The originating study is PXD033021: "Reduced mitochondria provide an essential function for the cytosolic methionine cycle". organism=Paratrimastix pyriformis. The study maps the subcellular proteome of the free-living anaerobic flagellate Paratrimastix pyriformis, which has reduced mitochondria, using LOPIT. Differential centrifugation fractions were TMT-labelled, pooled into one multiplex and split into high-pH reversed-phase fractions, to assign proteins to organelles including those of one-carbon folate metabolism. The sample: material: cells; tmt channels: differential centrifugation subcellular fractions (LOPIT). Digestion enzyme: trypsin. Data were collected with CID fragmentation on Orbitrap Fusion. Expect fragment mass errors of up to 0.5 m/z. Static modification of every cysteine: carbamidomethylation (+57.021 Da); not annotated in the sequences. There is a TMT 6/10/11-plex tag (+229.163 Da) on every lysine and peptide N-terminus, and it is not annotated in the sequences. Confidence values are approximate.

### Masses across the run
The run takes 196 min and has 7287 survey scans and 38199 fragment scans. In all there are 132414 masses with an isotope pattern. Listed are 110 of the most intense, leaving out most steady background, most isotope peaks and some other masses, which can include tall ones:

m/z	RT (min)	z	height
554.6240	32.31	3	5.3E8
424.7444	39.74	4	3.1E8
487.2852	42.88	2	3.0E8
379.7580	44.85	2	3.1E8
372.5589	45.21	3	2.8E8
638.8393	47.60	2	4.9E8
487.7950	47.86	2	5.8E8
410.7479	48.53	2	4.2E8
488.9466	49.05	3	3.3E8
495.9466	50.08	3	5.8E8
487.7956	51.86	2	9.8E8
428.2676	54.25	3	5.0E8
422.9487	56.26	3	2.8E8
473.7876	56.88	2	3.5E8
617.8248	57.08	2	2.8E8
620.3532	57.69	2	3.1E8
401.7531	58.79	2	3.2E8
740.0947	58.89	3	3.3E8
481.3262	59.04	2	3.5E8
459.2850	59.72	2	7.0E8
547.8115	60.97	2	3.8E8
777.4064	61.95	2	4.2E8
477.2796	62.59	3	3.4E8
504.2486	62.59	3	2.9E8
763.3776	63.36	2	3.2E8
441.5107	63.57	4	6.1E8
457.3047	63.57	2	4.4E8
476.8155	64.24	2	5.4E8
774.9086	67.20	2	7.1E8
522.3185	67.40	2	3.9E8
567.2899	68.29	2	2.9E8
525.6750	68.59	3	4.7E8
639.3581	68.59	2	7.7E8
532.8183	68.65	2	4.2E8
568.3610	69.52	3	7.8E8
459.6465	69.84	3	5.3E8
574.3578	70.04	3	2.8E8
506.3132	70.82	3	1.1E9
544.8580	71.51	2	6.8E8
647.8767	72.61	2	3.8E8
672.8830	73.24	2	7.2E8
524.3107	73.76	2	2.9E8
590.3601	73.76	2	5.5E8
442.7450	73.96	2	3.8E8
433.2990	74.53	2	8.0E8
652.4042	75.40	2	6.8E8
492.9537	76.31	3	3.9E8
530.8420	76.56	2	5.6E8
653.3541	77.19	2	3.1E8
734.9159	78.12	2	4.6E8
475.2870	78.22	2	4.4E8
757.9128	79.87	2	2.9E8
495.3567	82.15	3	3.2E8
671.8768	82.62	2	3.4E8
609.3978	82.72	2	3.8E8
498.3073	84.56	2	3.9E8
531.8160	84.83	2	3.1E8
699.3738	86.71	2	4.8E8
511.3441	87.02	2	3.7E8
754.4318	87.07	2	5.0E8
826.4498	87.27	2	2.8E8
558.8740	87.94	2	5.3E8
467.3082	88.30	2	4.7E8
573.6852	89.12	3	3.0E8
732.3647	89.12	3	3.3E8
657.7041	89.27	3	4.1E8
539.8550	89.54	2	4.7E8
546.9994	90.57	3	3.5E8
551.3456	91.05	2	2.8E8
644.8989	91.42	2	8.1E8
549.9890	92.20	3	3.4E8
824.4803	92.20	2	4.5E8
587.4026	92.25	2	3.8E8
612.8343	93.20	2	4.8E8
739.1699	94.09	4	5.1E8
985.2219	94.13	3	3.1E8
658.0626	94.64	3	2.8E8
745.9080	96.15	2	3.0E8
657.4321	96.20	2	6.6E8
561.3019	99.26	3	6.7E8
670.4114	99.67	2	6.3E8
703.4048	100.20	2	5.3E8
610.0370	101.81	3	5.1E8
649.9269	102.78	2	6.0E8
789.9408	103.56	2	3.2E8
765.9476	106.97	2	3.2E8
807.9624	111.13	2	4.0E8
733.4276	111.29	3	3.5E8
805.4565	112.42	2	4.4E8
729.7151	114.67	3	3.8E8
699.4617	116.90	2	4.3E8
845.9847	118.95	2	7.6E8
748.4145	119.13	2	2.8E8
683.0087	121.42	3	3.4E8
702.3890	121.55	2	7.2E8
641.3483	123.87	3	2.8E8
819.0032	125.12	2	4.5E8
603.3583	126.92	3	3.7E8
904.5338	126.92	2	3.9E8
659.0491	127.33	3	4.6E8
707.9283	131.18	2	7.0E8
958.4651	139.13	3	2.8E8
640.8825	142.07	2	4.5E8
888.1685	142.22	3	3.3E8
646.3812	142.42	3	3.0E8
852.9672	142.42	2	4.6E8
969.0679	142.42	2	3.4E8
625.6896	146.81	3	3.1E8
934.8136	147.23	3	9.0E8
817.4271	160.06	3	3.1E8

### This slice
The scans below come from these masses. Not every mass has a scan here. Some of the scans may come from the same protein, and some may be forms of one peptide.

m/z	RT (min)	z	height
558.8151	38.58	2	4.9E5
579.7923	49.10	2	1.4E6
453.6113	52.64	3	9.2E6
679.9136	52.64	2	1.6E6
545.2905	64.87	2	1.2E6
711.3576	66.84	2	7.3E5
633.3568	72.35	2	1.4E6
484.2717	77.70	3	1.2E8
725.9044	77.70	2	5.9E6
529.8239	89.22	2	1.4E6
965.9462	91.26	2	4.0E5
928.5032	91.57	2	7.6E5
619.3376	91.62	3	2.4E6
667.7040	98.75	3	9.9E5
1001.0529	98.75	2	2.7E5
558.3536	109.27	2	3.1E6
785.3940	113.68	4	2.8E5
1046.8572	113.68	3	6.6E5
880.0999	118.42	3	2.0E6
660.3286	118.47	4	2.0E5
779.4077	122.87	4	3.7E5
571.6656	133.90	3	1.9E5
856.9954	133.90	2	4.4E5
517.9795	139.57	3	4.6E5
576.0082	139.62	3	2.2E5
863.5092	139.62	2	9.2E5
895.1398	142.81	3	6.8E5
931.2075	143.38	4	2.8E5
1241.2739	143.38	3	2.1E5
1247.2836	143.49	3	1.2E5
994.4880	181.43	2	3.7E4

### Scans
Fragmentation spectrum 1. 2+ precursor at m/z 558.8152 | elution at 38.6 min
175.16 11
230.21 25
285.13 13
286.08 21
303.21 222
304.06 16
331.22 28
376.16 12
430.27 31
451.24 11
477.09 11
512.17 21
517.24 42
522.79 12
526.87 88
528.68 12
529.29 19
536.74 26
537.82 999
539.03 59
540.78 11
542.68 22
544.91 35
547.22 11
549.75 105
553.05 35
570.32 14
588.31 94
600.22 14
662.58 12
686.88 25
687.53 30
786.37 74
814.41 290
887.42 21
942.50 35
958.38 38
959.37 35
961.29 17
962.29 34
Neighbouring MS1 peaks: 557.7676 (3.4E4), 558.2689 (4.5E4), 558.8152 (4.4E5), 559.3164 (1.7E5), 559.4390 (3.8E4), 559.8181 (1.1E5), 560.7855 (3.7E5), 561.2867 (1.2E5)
Fragment ions: y2-NH3 = 286.08, a1 or y2 = 303.21, b1 = 331.22, b2 = 430.27, y4-NH3 = 512.17, b3 = 517.24, precursor-H2O++ = 549.75, b4-H2O = 570.32, b4 = 588.31, y7 = 786.37, b6 = 814.41, b7 = 942.50
First choice: TVSAPEQR
Reliability: 95%

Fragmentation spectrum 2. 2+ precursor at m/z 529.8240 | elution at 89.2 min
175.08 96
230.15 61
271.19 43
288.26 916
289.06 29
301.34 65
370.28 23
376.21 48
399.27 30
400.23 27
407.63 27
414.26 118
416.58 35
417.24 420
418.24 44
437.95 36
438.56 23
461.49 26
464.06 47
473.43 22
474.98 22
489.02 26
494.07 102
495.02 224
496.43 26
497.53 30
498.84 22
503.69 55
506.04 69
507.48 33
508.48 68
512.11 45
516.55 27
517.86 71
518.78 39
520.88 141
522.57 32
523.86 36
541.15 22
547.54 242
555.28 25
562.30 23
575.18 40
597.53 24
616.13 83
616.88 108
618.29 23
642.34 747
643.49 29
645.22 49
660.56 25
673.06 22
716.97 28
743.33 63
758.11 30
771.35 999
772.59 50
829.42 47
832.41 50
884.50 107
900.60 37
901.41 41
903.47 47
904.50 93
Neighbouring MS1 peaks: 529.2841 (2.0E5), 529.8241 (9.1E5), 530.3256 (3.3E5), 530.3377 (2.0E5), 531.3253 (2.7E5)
Fragment ions: y1 = 175.08, y2-NH3 = 271.19, y2 = 288.26, y3-H2O = 399.27, b2 = 414.26, y3 = 417.24, y3 isotope = 418.24, precursor-H2O++ = 520.88, b4 = 642.34, b4 isotope = 643.49, b5 = 771.35, b6 = 884.50
First choice: ALLDEIR
Reliability: 35%
Other contenders: AILDEIR (prob. 35%); ALLDELR (prob. 20%)

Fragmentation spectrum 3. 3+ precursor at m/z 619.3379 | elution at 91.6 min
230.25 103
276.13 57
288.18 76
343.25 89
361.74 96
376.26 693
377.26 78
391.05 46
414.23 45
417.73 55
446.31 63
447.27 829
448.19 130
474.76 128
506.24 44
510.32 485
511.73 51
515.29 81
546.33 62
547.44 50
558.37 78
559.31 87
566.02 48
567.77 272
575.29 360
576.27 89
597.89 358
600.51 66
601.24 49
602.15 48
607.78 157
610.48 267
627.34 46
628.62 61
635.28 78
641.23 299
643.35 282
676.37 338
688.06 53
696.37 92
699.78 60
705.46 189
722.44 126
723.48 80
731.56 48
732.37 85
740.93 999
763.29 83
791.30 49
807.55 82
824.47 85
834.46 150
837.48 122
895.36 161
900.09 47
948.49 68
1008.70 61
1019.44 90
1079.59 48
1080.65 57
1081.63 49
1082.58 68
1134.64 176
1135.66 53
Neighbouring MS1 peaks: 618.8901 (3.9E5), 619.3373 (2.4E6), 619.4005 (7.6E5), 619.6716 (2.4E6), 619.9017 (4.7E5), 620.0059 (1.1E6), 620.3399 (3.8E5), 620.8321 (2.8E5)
Fragment ions: y3++ = 288.18, y4++ = 361.74, y1 = 376.26, y1 isotope = 377.26, y2 = 447.27, y2 isotope = 448.19, b6++ = 474.76, b2 = 506.24, b7++ = 510.32, y7++ = 511.73, y3-NH3 = 558.37, b8++ = 567.77, y3 = 575.29, y3 isotope = 576.27, b3 = 635.28, b9++ = 641.23, b10-H2O++ = 696.37, b10++ = 705.46, y4 = 722.44, b11++ = 740.93, b4 = 763.29, b5 = 834.46, y5 = 837.48, b6 = 948.49, b7 = 1019.44, b8 = 1134.64, b8 isotope = 1135.66
First choice: YLEQANADFQAK
Reliability: 99%

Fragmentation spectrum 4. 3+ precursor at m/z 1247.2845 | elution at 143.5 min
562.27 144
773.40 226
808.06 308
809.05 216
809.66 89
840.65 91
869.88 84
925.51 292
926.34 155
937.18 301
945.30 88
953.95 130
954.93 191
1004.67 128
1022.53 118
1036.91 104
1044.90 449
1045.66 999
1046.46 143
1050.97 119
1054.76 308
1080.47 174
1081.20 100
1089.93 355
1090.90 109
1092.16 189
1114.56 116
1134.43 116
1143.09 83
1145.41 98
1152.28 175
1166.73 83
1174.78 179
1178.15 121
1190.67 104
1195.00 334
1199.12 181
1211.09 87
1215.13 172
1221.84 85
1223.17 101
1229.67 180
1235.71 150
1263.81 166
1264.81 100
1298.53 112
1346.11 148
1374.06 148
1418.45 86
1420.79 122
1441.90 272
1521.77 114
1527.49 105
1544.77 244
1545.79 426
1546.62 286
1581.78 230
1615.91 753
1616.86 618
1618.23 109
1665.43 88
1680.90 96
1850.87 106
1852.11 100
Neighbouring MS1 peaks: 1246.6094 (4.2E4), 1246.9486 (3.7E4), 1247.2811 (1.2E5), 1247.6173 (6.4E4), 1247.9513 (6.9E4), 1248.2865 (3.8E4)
Fragment ions: y3 = 562.27, b17++ = 925.51, b18++ = 953.95, b19++ = 1004.67, b20-H2O++ = 1044.90, b21++ = 1089.93, y8-H2O = 1229.67, b12 = 1420.79, b27++ = 1441.90, b13 = 1521.77
First choice: GVTSTEIDEGTTTTGGIGTVAPSEFDEM(+15.99)FGEK selected as M+2
Reliability: 55%
Other contenders: TAQPGRM(+15.99)GSIWLFSDGMDSHVRQETTFIGNR (prob. 5%); something else (prob. 40%)

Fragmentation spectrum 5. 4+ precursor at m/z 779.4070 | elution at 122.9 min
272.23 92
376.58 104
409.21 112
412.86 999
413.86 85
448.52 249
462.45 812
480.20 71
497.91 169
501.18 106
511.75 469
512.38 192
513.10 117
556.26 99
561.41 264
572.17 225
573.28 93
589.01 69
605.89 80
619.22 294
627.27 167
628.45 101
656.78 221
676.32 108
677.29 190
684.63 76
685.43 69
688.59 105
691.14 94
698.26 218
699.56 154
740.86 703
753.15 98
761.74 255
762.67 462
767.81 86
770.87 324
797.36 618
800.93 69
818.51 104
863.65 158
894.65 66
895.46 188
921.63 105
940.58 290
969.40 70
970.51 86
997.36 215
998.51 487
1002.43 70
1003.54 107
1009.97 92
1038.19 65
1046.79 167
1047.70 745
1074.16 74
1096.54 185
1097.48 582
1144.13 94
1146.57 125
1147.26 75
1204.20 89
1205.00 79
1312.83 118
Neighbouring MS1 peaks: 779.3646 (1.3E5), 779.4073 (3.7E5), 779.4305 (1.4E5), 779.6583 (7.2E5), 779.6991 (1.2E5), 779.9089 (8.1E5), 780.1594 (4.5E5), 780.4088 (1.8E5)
Fragment ions: y2 = 272.23, y3 = 409.21, b6++ = 412.86, b7++ = 462.45, y4 = 480.20, b3 = 501.18, b8++ = 511.75, b9++ = 561.41, b4 = 572.17, b4 isotope = 573.28, y5 = 627.27, b11++ = 676.32, y6 = 698.26, b12++ = 740.86, y14++ = 761.74, b13++ = 797.36, y15++ = 818.51, y9 = 969.40, y18++ = 997.36, y19-H2O++ = 1038.19, y19++ = 1046.79, y20++ = 1096.54, y21++ = 1146.57
First choice: DGVAHDVVVDDQLPVLEDGTLAFAHPR
Reliability: 99%

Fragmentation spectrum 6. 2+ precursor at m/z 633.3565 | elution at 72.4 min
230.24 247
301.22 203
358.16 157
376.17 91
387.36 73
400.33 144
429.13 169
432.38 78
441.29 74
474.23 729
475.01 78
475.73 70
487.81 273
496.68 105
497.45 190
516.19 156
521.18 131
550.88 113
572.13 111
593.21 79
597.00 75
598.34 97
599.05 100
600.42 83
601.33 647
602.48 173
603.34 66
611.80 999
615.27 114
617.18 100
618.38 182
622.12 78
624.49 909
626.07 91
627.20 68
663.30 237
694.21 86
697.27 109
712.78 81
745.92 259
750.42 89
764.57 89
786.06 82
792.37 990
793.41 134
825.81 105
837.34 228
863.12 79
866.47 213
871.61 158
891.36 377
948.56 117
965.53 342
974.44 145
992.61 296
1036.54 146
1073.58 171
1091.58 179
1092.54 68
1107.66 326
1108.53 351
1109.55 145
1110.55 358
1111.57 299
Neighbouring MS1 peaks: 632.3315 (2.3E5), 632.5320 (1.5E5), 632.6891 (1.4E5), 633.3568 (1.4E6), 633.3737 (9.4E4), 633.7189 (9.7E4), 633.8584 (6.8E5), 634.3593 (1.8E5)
Fragment ions: b1 = 301.22, y3-NH3 = 358.16, b2 = 429.13, y4 = 474.23, b3 = 516.19, precursor-H2O++ = 624.49, b4 = 663.30, y6 = 750.42, b5 = 792.37, b5 isotope = 793.41, y7 = 837.34, b6 = 891.36, y8 = 965.53, b7-H2O = 974.44, b7 = 992.61, b8-H2O = 1073.58, b8 = 1091.58, b8 isotope = 1092.54
First choice: AQSFEVTVR
Reliability: 99%

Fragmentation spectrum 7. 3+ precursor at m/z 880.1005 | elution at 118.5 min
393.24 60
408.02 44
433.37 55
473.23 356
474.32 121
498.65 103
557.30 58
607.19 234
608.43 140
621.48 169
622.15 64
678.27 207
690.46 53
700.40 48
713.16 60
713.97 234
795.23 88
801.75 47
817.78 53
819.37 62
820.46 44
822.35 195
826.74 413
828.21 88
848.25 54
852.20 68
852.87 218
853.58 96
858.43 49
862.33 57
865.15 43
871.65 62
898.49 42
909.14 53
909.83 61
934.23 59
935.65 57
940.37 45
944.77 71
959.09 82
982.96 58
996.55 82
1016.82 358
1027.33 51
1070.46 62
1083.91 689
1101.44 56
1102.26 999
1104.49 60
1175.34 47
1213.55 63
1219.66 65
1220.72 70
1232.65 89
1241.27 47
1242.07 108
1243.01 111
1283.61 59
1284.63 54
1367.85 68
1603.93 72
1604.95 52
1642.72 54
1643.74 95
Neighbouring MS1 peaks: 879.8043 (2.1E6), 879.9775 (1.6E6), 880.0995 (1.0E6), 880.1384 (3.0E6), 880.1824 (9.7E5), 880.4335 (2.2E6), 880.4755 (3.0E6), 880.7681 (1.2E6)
Fragment ions: y2 = 473.23, y2 isotope = 474.32, y7++ or b7++ = 498.65, y4 = 700.40, y5 = 828.21, y7 = 996.55, b17++ = 1083.91
First choice: WAGYSSDDDTWEPAQNIPK
Reliability: 90%

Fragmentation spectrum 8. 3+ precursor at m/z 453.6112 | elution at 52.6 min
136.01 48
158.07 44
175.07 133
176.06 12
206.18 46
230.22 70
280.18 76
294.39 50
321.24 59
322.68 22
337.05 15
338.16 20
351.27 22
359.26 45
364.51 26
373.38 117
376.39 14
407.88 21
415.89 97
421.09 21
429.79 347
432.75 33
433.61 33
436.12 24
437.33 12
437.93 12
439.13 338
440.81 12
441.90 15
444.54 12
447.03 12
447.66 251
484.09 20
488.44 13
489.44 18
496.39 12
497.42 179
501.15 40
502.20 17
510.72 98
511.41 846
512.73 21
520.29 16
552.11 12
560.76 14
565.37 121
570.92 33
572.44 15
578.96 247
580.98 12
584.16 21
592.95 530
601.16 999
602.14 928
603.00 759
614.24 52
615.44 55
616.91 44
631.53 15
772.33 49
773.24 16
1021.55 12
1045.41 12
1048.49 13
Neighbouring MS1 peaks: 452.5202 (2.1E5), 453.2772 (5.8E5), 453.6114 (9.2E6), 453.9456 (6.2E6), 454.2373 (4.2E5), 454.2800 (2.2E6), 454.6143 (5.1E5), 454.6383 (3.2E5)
Fragment ions: imm(Y) = 136.01, y1-NH3 = 158.07, y1 = 175.07, b1++ = 294.39, y2-NH3 = 321.24, b2++ = 322.68, b3++ = 373.38, b4++ = 429.79, precursor-H2O+++ = 447.66, y3 = 501.15, y3 isotope = 502.20, b5++ = 511.41, b6++ = 592.95, y4 = 614.24, y6 = 772.33, y6 isotope = 773.24
First choice: KGTLYYR
Reliability: 99%

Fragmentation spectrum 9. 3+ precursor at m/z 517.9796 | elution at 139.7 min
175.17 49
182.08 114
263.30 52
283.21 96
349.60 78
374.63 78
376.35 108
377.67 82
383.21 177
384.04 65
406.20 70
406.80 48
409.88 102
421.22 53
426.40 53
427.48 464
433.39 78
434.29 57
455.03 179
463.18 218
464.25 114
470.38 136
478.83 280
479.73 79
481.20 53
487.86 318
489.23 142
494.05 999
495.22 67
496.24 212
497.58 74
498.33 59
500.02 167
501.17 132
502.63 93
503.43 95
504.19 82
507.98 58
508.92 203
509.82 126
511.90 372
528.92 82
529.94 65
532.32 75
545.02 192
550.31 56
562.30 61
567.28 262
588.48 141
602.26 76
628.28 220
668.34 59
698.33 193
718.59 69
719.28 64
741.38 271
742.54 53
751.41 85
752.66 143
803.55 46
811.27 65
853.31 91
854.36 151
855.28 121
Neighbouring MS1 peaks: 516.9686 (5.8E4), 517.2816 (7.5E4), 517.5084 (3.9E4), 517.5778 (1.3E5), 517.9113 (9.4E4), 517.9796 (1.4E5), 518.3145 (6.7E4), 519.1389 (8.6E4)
Fragment ions: y1 = 175.17, y6++ = 349.60, y3 = 383.21, y3 isotope = 384.04, y7++ = 406.20, b6++ = 427.48, y8++ = 463.18, y4 = 496.24, precursor-H2O+++ = 511.90, b8++ = 528.92, y5-NH3 = 550.31, y5 = 567.28, b4 = 628.28, y6 = 698.33, b5 = 741.38, b5 isotope = 742.54, b6 = 854.36
First choice: IDGILLMALAHR
Reliability: 99%

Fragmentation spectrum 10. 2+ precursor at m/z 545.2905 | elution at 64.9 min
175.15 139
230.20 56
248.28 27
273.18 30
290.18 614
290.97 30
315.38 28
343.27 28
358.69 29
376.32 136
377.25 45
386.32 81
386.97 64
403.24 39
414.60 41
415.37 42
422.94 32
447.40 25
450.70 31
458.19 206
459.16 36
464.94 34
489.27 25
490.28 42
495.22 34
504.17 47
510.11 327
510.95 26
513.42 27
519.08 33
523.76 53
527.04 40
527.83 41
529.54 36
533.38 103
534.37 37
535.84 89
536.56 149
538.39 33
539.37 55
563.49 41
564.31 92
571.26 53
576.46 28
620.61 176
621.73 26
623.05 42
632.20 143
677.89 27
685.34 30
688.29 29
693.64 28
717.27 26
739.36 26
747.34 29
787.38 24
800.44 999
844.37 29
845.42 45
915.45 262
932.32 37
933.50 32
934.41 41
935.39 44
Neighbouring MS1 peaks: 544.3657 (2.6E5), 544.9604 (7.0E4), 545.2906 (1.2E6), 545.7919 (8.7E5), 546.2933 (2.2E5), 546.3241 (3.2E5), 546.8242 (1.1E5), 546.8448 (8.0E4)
Fragment ions: y1 = 175.15, y2-NH3 = 273.18, y2 = 290.18, b1 = 343.27, b2 = 458.19, b2 isotope = 459.16, precursor-H2O++ = 536.56, b3 = 571.26, y5 = 632.20, b4 = 685.34, y6 = 747.34, b5 = 800.44, b6 = 915.45
First choice: LDINDDR
Reliability: 98%

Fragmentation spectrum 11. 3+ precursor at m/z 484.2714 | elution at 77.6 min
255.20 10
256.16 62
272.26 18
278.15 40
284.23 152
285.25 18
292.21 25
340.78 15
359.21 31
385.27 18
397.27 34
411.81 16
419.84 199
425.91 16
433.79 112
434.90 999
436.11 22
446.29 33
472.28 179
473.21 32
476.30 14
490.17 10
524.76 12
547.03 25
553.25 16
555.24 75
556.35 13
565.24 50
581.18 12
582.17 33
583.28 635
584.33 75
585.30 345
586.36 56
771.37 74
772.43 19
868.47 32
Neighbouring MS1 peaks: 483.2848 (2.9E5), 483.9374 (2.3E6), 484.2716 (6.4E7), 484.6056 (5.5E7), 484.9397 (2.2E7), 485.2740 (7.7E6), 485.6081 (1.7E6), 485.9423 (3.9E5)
Fragment ions: y5-H2O++ = 284.23, b3++ = 292.21, b1 = 359.21, b5++ = 433.79, y7++ = 434.90, b2 = 446.29, y4 = 472.28, y4 isotope = 473.21, y9++ = 547.03, a3 = 555.24, b3-H2O = 565.24, b3 = 583.28, b3 isotope = 584.33, y5 = 585.30, y5 isotope = 586.36, y6 = 771.37, y6 isotope = 772.43, y7 = 868.47
First choice: ESHPWISLPR
Reliability: 99%

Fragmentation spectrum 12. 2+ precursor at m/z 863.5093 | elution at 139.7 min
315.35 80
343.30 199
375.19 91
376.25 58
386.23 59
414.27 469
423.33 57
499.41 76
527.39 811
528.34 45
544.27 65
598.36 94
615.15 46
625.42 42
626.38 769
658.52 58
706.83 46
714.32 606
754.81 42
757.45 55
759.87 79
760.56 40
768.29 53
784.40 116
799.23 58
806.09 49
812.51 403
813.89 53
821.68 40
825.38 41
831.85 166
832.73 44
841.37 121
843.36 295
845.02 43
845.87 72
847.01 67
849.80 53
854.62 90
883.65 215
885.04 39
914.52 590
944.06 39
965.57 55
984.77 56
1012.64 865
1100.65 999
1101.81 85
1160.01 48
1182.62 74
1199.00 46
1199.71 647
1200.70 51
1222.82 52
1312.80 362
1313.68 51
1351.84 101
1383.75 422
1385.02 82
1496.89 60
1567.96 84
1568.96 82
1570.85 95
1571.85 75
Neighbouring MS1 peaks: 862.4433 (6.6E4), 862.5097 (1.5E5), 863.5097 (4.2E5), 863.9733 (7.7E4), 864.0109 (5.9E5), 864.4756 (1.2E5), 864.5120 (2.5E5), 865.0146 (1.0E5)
Fragment ions: a1 = 315.35, b1 = 343.30, y3 = 375.19, a2 = 386.23, b2 = 414.27, a3 = 499.41, b3 = 527.39, b3 isotope = 528.34, a4 = 598.36, b4 = 626.38, y6 = 714.32, a5 = 784.40, b5 = 812.51, y7-H2O = 825.38, y7 = 843.36, precursor-H2O++ = 854.62, b6 = 883.65, y8 = 914.52, b7 = 1012.64, y9 = 1100.65, y9 isotope = 1101.81, y10-NH3 = 1182.62, y10 = 1199.71, y10 isotope = 1200.70, b9 = 1222.82, y11 = 1312.80, y11 isotope = 1313.68, b10 = 1351.84, y12 = 1383.75
First choice: LALVWAEPIETVR
Reliability: 99%

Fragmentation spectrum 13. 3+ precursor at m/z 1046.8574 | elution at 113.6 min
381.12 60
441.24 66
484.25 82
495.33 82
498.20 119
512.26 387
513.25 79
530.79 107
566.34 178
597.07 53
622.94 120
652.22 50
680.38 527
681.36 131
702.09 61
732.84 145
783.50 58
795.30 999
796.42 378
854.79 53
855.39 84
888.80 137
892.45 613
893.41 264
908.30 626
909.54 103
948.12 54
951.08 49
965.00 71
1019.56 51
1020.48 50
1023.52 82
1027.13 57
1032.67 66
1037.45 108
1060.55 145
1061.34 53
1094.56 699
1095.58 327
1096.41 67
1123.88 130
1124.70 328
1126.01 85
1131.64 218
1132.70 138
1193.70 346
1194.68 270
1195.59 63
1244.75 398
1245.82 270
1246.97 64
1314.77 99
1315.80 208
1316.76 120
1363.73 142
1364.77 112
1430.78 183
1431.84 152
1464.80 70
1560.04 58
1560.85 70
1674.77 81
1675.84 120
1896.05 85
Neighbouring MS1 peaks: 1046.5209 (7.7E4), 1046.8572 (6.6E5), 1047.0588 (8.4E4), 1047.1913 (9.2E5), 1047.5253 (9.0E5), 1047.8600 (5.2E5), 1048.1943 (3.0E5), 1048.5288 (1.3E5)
Fragment ions: a4 = 484.25, b9++ or b4-NH3 = 495.33, y4 = 498.20, b4 = 512.26, b4 isotope = 513.25, b10++ = 530.79, b11++ = 566.34, b12++ = 622.94, b6 = 680.38, y14++ = 732.84, y7 = 795.30, y7 isotope = 796.42, y16++ = 855.39, b17++ = 888.80, b8 = 892.45, b8 isotope = 893.41, y8 or b18-H2O++ = 908.30, y18++ = 948.12, y9-H2O = 1019.56, a10 = 1032.67, y9 = 1037.45, b10 = 1060.55, y10 = 1094.56, y10 isotope = 1095.58, y22++ = 1123.88, b11 = 1131.64, b11 isotope = 1132.70, y11 = 1193.70, y11 isotope = 1194.68, b12 = 1244.75, b12 isotope = 1245.82, b13 = 1315.80, b13 isotope = 1316.76, y13 = 1363.73, y13 isotope = 1364.77, b14 = 1430.78, b14 isotope = 1431.84, y14 = 1464.80, b16 = 1674.77
First choice: GPGAPAPDPAAIADEDTGIVGELPAEGEHR
Reliability: 99%

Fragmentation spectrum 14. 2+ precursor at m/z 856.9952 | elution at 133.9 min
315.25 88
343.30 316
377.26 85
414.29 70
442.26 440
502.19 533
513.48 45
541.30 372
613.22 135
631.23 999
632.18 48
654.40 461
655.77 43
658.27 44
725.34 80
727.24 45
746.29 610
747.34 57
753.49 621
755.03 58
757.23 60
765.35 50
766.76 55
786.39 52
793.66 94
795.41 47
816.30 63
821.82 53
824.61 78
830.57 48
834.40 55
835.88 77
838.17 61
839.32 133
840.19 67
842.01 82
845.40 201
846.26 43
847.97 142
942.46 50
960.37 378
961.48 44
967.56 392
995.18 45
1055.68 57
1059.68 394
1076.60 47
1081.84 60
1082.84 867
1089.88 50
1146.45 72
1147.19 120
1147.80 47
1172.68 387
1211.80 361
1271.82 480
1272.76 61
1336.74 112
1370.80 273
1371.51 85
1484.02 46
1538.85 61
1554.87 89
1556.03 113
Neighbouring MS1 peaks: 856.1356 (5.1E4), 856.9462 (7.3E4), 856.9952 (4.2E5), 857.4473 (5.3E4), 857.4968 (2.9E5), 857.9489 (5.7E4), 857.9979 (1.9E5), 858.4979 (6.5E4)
Fragment ions: a1 = 315.25, b1 = 343.30, a2 = 414.29, b2 = 442.26, y4 = 502.19, a3 = 513.48, b3 = 541.30, y5-H2O = 613.22, y5 = 631.23, y5 isotope = 632.18, b4 = 654.40, y6 = 746.29, y6 isotope = 747.34, b5 = 753.49, a6 = 824.61, precursor-H2O++ = 847.97, y8-H2O = 942.46, y8 = 960.37, y8 isotope = 961.48, b7 = 967.56, y9 = 1059.68, y10 = 1172.68, b9 = 1211.80, y11 = 1271.82, y11 isotope = 1272.76, y12 = 1370.80, b12 = 1538.85
First choice: LVVLVVDDEPVMR
Reliability: 99%

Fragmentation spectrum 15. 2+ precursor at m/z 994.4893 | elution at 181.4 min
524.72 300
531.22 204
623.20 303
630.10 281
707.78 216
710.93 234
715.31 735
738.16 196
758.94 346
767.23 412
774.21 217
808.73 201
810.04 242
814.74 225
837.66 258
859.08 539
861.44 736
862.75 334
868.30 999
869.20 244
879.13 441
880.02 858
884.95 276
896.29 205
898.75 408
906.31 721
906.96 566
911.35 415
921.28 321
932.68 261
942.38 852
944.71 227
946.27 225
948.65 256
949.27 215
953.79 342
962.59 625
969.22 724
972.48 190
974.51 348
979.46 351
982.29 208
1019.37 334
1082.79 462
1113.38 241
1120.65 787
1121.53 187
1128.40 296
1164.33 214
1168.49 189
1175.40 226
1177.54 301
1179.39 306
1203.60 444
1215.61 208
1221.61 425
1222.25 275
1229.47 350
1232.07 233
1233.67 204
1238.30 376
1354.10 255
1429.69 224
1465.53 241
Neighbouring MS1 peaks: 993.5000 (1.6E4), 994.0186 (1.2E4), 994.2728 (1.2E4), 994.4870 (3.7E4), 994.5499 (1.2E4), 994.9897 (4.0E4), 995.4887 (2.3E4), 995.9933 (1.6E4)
Fragment ions: a3 = 531.22, y6 = 767.23, y7 = 868.30, y7 isotope = 869.20, b6 = 906.31, y8 = 969.22, b7 = 1019.37, b8 = 1120.65, b8 isotope = 1121.53, b9-H2O = 1203.60, b9 = 1221.61, y10 = 1229.47, y12 = 1429.69, b11 = 1465.53
First choice: EEASLFLTTPFCWAS
Reliability: 99%

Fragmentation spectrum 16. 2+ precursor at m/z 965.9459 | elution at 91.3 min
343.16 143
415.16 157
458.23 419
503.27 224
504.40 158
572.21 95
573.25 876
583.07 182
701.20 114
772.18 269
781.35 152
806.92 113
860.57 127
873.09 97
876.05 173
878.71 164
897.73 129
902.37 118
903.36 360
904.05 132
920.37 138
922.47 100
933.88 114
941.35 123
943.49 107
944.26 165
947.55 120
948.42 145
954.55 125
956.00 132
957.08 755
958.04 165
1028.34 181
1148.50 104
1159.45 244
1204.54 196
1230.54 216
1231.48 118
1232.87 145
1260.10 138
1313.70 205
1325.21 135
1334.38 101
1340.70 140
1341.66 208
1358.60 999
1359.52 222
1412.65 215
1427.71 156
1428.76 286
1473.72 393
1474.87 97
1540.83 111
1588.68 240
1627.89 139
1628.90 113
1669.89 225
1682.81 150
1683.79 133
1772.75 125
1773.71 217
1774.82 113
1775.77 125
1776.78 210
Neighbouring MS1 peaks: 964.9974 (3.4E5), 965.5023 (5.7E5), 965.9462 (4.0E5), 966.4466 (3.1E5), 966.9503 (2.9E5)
Fragment ions: b1 = 343.16, b2 = 458.23, b3 = 573.25, b4 = 701.20, b5 = 772.18, y6 = 781.35, b6 = 903.36, y7 = 941.35, precursor-H2O++ = 957.08, y8 = 1028.34, y9 = 1159.45, y10 = 1230.54, y10 isotope = 1231.48, b9 = 1313.70, y11-NH3 = 1341.66, y11 = 1358.60, y11 isotope = 1359.52, b10 = 1412.65, y12 = 1473.72, y12 isotope = 1474.87, b11 = 1540.83, y13 = 1588.68, b12 = 1669.89
First choice: LDDQAMSCYVQESR
Reliability: 99%

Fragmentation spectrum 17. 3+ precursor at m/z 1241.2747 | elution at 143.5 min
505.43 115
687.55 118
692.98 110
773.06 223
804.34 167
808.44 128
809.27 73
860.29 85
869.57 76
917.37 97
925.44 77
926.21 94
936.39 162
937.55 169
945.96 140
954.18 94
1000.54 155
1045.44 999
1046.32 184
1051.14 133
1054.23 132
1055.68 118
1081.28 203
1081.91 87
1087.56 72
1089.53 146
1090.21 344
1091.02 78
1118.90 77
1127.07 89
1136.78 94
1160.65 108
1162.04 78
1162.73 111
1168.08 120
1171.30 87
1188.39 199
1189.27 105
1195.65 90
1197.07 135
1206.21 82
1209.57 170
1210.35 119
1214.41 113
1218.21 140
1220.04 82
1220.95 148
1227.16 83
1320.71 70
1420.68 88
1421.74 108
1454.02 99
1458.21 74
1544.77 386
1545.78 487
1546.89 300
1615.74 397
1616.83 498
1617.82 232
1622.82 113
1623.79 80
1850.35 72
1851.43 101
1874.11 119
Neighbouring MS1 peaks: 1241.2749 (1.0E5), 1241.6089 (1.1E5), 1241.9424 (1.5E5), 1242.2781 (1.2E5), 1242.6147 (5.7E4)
Fragment ions: y2 = 505.43, y11++ = 773.06, b6 = 804.34, y12++ = 808.44, b7 = 917.37, b17++ = 925.44, b18++ = 954.18, b20-H2O++ = 1045.44, b20++ = 1054.23, b21++ = 1089.53, b12 = 1420.68, y11 = 1544.77, y12 = 1615.74, y12 isotope = 1616.83, b14 = 1622.82, b14 isotope = 1623.79
First choice: GVTSTEIDEGTTTTGGIGTVAPSEFDEMFGEK
Reliability: 90%

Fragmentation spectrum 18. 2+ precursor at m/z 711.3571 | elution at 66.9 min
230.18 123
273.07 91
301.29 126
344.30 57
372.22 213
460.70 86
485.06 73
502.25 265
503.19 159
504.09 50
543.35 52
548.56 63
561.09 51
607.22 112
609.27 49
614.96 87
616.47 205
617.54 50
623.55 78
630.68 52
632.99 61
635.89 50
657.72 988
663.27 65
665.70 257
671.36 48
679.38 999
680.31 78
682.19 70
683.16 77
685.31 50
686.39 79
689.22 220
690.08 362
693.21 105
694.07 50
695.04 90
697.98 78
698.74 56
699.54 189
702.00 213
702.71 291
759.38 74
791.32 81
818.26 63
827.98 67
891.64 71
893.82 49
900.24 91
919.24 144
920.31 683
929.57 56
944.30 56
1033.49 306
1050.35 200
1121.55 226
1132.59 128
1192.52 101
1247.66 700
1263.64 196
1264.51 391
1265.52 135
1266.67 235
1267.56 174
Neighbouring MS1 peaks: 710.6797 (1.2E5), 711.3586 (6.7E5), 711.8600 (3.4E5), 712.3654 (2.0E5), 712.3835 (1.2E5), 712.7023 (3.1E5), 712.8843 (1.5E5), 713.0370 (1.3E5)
Fragment ions: a1 or y2-NH3 = 273.07, b1 = 301.29, a2 = 344.30, b2 = 372.22, y4 = 502.25, b4 = 663.27, y6 = 759.38, b5 = 791.32, y7 = 919.24, b6 = 920.31, b7 = 1033.49, y8 = 1050.35, y9 = 1121.55, b8 = 1132.59, b9 = 1247.66
First choice: AAMCQEIVDR
Reliability: 99%

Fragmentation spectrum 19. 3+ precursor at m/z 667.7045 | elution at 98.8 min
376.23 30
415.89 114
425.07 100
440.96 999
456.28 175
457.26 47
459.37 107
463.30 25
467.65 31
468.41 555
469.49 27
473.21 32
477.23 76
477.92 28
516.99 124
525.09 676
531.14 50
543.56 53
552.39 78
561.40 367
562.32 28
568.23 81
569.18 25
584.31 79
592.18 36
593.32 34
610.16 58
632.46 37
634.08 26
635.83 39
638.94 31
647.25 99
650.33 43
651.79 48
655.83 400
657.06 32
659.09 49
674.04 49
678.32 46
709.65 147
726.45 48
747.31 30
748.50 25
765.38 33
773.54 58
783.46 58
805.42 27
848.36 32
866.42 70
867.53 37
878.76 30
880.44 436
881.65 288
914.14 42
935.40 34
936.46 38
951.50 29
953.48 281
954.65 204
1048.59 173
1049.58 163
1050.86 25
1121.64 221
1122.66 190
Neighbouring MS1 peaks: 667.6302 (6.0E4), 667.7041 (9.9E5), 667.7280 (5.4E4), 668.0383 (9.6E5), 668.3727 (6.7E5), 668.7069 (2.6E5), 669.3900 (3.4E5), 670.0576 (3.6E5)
Fragment ions: y9++ = 440.96, y4 = 456.28, y4 isotope = 457.26, y11++ = 525.09, b9++ = 561.40, y12++ = 568.23, y5 = 584.31, b4 = 678.32, b13++ = 709.65, y7 = 726.45, y8 = 783.46, b6 = 866.42, b6 isotope = 867.53, y9 = 880.44, y10 = 951.50, b7 = 953.48, b7 isotope = 954.65, y11 = 1048.59, b9 = 1121.64, b9 isotope = 1122.66
First choice: STLFSTSPAPGAAQPLAR
Reliability: 99%

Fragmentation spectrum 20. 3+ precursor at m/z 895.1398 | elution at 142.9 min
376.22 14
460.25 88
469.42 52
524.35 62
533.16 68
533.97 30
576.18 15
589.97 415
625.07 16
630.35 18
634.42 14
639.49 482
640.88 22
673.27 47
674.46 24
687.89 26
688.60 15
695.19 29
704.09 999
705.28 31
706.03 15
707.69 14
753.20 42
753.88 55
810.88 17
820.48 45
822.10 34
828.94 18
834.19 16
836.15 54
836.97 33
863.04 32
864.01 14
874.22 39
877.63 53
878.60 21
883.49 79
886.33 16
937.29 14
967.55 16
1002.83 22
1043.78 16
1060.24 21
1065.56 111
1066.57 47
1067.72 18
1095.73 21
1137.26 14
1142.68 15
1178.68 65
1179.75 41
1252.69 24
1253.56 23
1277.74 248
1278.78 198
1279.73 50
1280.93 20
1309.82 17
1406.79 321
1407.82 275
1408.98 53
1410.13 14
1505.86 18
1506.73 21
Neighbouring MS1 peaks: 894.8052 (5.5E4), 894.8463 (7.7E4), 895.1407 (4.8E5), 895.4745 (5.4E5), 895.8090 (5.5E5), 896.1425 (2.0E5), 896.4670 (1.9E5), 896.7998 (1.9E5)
Fragment ions: b7-H2O++ = 460.25, b9++ = 589.97, y3 = 634.42, b10++ = 639.49, b5 = 673.27, b5 isotope = 674.46, b11++ = 687.89, y10++ = 704.09, y11++ = 753.88, y4 = 820.48, y13++ = 874.22, y5 = 967.55, b8 = 1065.56, b8 isotope = 1066.57, b9 = 1178.68, b9 isotope = 1179.75, y8 = 1252.69, y8 isotope = 1253.56, b10 = 1277.74, b10 isotope = 1278.78, y10 = 1406.79, y10 isotope = 1407.82, y11 = 1505.86, y11 isotope = 1506.73
First choice: LASGDYTQIVPGPTSFWEEK
Reliability: 99%

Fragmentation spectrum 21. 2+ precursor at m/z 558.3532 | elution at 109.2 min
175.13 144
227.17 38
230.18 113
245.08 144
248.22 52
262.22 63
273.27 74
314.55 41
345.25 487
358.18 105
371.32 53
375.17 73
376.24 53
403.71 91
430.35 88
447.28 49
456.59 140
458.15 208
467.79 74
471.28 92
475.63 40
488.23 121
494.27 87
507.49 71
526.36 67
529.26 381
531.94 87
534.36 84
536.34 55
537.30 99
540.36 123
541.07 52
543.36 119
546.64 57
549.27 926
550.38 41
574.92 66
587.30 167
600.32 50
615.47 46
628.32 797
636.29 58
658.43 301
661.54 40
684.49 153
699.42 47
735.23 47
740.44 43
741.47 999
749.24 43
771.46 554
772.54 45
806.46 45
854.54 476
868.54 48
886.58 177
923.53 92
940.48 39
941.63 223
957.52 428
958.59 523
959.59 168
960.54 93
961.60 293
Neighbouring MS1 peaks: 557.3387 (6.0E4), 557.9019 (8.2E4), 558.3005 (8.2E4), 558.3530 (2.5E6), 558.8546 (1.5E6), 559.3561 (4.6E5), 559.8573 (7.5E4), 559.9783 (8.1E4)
Fragment ions: y1 = 175.13, y2-NH3 = 245.08, y2 = 262.22, b1 = 345.25, y3-NH3 = 358.18, y3 = 375.17, a2 = 430.35, b2 = 458.15, y4-NH3 = 471.28, y4 = 488.23, b3 = 529.26, precursor-H2O++ = 549.27, y5 = 587.30, a4 = 600.32, b4 = 628.32, y6 = 658.43, b5 = 741.47, y7 = 771.46, y7 isotope = 772.54, b6 = 854.54, b7-H2O = 923.53, b7 = 941.63
First choice: DLAVLLSR
Reliability: 99%

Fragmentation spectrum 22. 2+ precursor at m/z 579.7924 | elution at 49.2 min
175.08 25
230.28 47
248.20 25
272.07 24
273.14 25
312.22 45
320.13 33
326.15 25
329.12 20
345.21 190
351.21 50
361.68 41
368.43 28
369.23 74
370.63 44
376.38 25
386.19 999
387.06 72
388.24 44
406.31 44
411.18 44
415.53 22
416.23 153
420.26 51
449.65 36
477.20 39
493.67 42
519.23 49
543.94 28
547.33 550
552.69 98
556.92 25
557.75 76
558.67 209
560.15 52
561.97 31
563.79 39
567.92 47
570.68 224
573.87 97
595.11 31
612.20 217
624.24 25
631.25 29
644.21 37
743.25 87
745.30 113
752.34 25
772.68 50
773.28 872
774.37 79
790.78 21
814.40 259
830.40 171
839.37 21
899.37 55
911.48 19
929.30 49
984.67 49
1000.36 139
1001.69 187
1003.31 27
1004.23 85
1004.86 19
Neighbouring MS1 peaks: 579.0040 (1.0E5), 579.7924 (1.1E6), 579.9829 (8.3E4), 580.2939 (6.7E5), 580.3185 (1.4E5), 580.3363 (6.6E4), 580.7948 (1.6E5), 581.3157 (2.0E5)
Fragment ions: y1 = 175.08, y3-NH3 = 312.22, y3 = 329.12, b1 = 345.21, y4-NH3 = 369.23, y4 = 386.19, y4 isotope = 387.06, b2 = 416.23, a3 = 519.23, b3 = 547.33, precursor-H2O++ = 570.68, y6 = 612.20, y7 = 743.25, a5 = 745.30, b5 = 773.28, b5 isotope = 774.37, y8 = 814.40, b6 = 830.40
First choice: DAMPEGPGR
Reliability: 99%

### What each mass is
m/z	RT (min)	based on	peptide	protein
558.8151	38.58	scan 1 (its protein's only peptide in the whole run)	TVSAPEQR	Uncharacterized protein (A0ABQ8UDB9) (rests on one peptide)
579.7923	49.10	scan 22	DAMPEGPGR	histidine kinase (A0ABQ8UAJ3)
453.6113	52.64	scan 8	KGTLYYR	Chromo domain-containing protein (A0ABQ8UIE8)
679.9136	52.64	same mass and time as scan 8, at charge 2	KGTLYYR	Chromo domain-containing protein (A0ABQ8UIE8)
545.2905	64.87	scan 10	LDINDDR	40S ribosomal protein S4 (A0ABQ8UVP0)
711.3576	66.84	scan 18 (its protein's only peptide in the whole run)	AAMCQEIVDR	Uncharacterized protein (A0ABQ8UYD7) (rests on one peptide)
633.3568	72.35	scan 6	AQSFEVTVR	Vacuolar protein sorting-associated protein 13 (A0ABQ8UMH0)
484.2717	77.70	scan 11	ESHPWISLPR	40S ribosomal protein S4 (A0ABQ8UVP0)
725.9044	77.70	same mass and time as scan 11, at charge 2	ESHPWISLPR	40S ribosomal protein S4 (A0ABQ8UVP0)
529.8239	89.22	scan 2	ALLDEIR (I or L uncertain)	Vacuolar protein sorting-associated protein 13 (A0ABQ8UMH0)
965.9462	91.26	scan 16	LDDQAMSCYVQESR	Calpain-type cysteine protease ADL1 (A0ABQ8USC0)
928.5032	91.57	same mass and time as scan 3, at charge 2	YLEQANADFQAK	Uncharacterized protein (A0ABQ8UHT7)
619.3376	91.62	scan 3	YLEQANADFQAK	Uncharacterized protein (A0ABQ8UHT7)
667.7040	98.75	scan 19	STLFSTSPAPGAAQPLAR	Calpain-type cysteine protease ADL1 (A0ABQ8USC0)
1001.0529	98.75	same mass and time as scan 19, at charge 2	STLFSTSPAPGAAQPLAR	Calpain-type cysteine protease ADL1 (A0ABQ8USC0)
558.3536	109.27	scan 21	DLAVLLSR	Uncharacterized protein (A0ABQ8UHT7)
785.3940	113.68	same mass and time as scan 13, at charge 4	GPGAPAPDPAAIADEDTGIVGELPAEGEHR	Vacuolar protein sorting-associated protein 13 (A0ABQ8UMH0)
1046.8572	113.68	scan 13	GPGAPAPDPAAIADEDTGIVGELPAEGEHR	Vacuolar protein sorting-associated protein 13 (A0ABQ8UMH0)
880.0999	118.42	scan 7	WAGYSSDDDTWEPAQNIPK	Chromo domain-containing protein (A0ABQ8UIE8)
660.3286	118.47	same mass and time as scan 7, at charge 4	WAGYSSDDDTWEPAQNIPK	Chromo domain-containing protein (A0ABQ8UIE8)
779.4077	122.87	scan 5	DGVAHDVVVDDQLPVLEDGTLAFAHPR	Calpain-type cysteine protease ADL1 (A0ABQ8USC0)
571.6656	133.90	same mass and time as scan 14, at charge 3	LVVLVVDDEPVMR	histidine kinase (A0ABQ8UAJ3)
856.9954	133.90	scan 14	LVVLVVDDEPVMR	histidine kinase (A0ABQ8UAJ3)
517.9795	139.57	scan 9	IDGILLMALAHR	Uncharacterized protein (A0ABQ8UU77)
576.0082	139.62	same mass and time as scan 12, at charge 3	LALVWAEPIETVR	Vacuolar protein sorting-associated protein 13 (A0ABQ8UMH0)
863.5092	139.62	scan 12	LALVWAEPIETVR	Vacuolar protein sorting-associated protein 13 (A0ABQ8UMH0)
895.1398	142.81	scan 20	LASGDYTQIVPGPTSFWEEK	histidine kinase (A0ABQ8UAJ3)
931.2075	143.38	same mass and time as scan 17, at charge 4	GVTSTEIDEGTTTTGGIGTVAPSEFDEMFGEK	Uncharacterized protein (A0ABQ8UU77)
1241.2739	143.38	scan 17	GVTSTEIDEGTTTTGGIGTVAPSEFDEMFGEK	Uncharacterized protein (A0ABQ8UU77)
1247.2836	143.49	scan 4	GVTSTEIDEGTTTTGGIGTVAPSEFDEM(+15.99)FGEK selected as M+2 (uncertain)	Uncharacterized protein (A0ABQ8UU77), if the peptide is right
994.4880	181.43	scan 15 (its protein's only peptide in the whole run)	EEASLFLTTPFCWAS	Vacuolar fusion protein MON1 (A0ABQ8UUQ1) (rests on one peptide)

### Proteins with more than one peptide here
- Scans 2, 6, 12 and 13: 4 peptides of Vacuolar protein sorting-associated protein 13 (PAPYR_3397, A0ABQ8UMH0). These scans cover residues 493-501, 699-728, 2049-2061 and 2100-2106 of its 2118 residues.
- Scans 3 and 21: 2 peptides of Uncharacterized protein (PAPYR_5319, A0ABQ8UHT7). These scans cover residues 435-442 and 624-635 of its 887 residues.
- Scans 5, 16 and 19: 3 peptides of Calpain-type cysteine protease ADL1 (PAPYR_1190, A0ABQ8USC0). These scans cover residues 204-221, 1126-1139 and 1607-1633 of its 1951 residues.
- Scans 7 and 8: 2 peptides of Chromo domain-containing protein (PAPYR_5043, A0ABQ8UIE8). These scans cover residues 31-37 and 40-58 of its 362 residues.
- Scans 9 and 17: 2 peptides of Uncharacterized protein (PAPYR_695, A0ABQ8UU77). These scans cover residues 79-110 and 232-243 of its 286 residues. Scan 4 may belong here too.
- Scans 10 and 11: 2 peptides of 40S ribosomal protein S4 (PAPYR_1724, A0ABQ8UVP0). These scans cover residues 231-240 and 246-252 of its 273 residues.
- Scans 14, 20 and 22: 3 peptides of histidine kinase (PAPYR_8512, A0ABQ8UAJ3). These scans cover residues 231-250, 936-944 and 1164-1176 of its 1547 residues.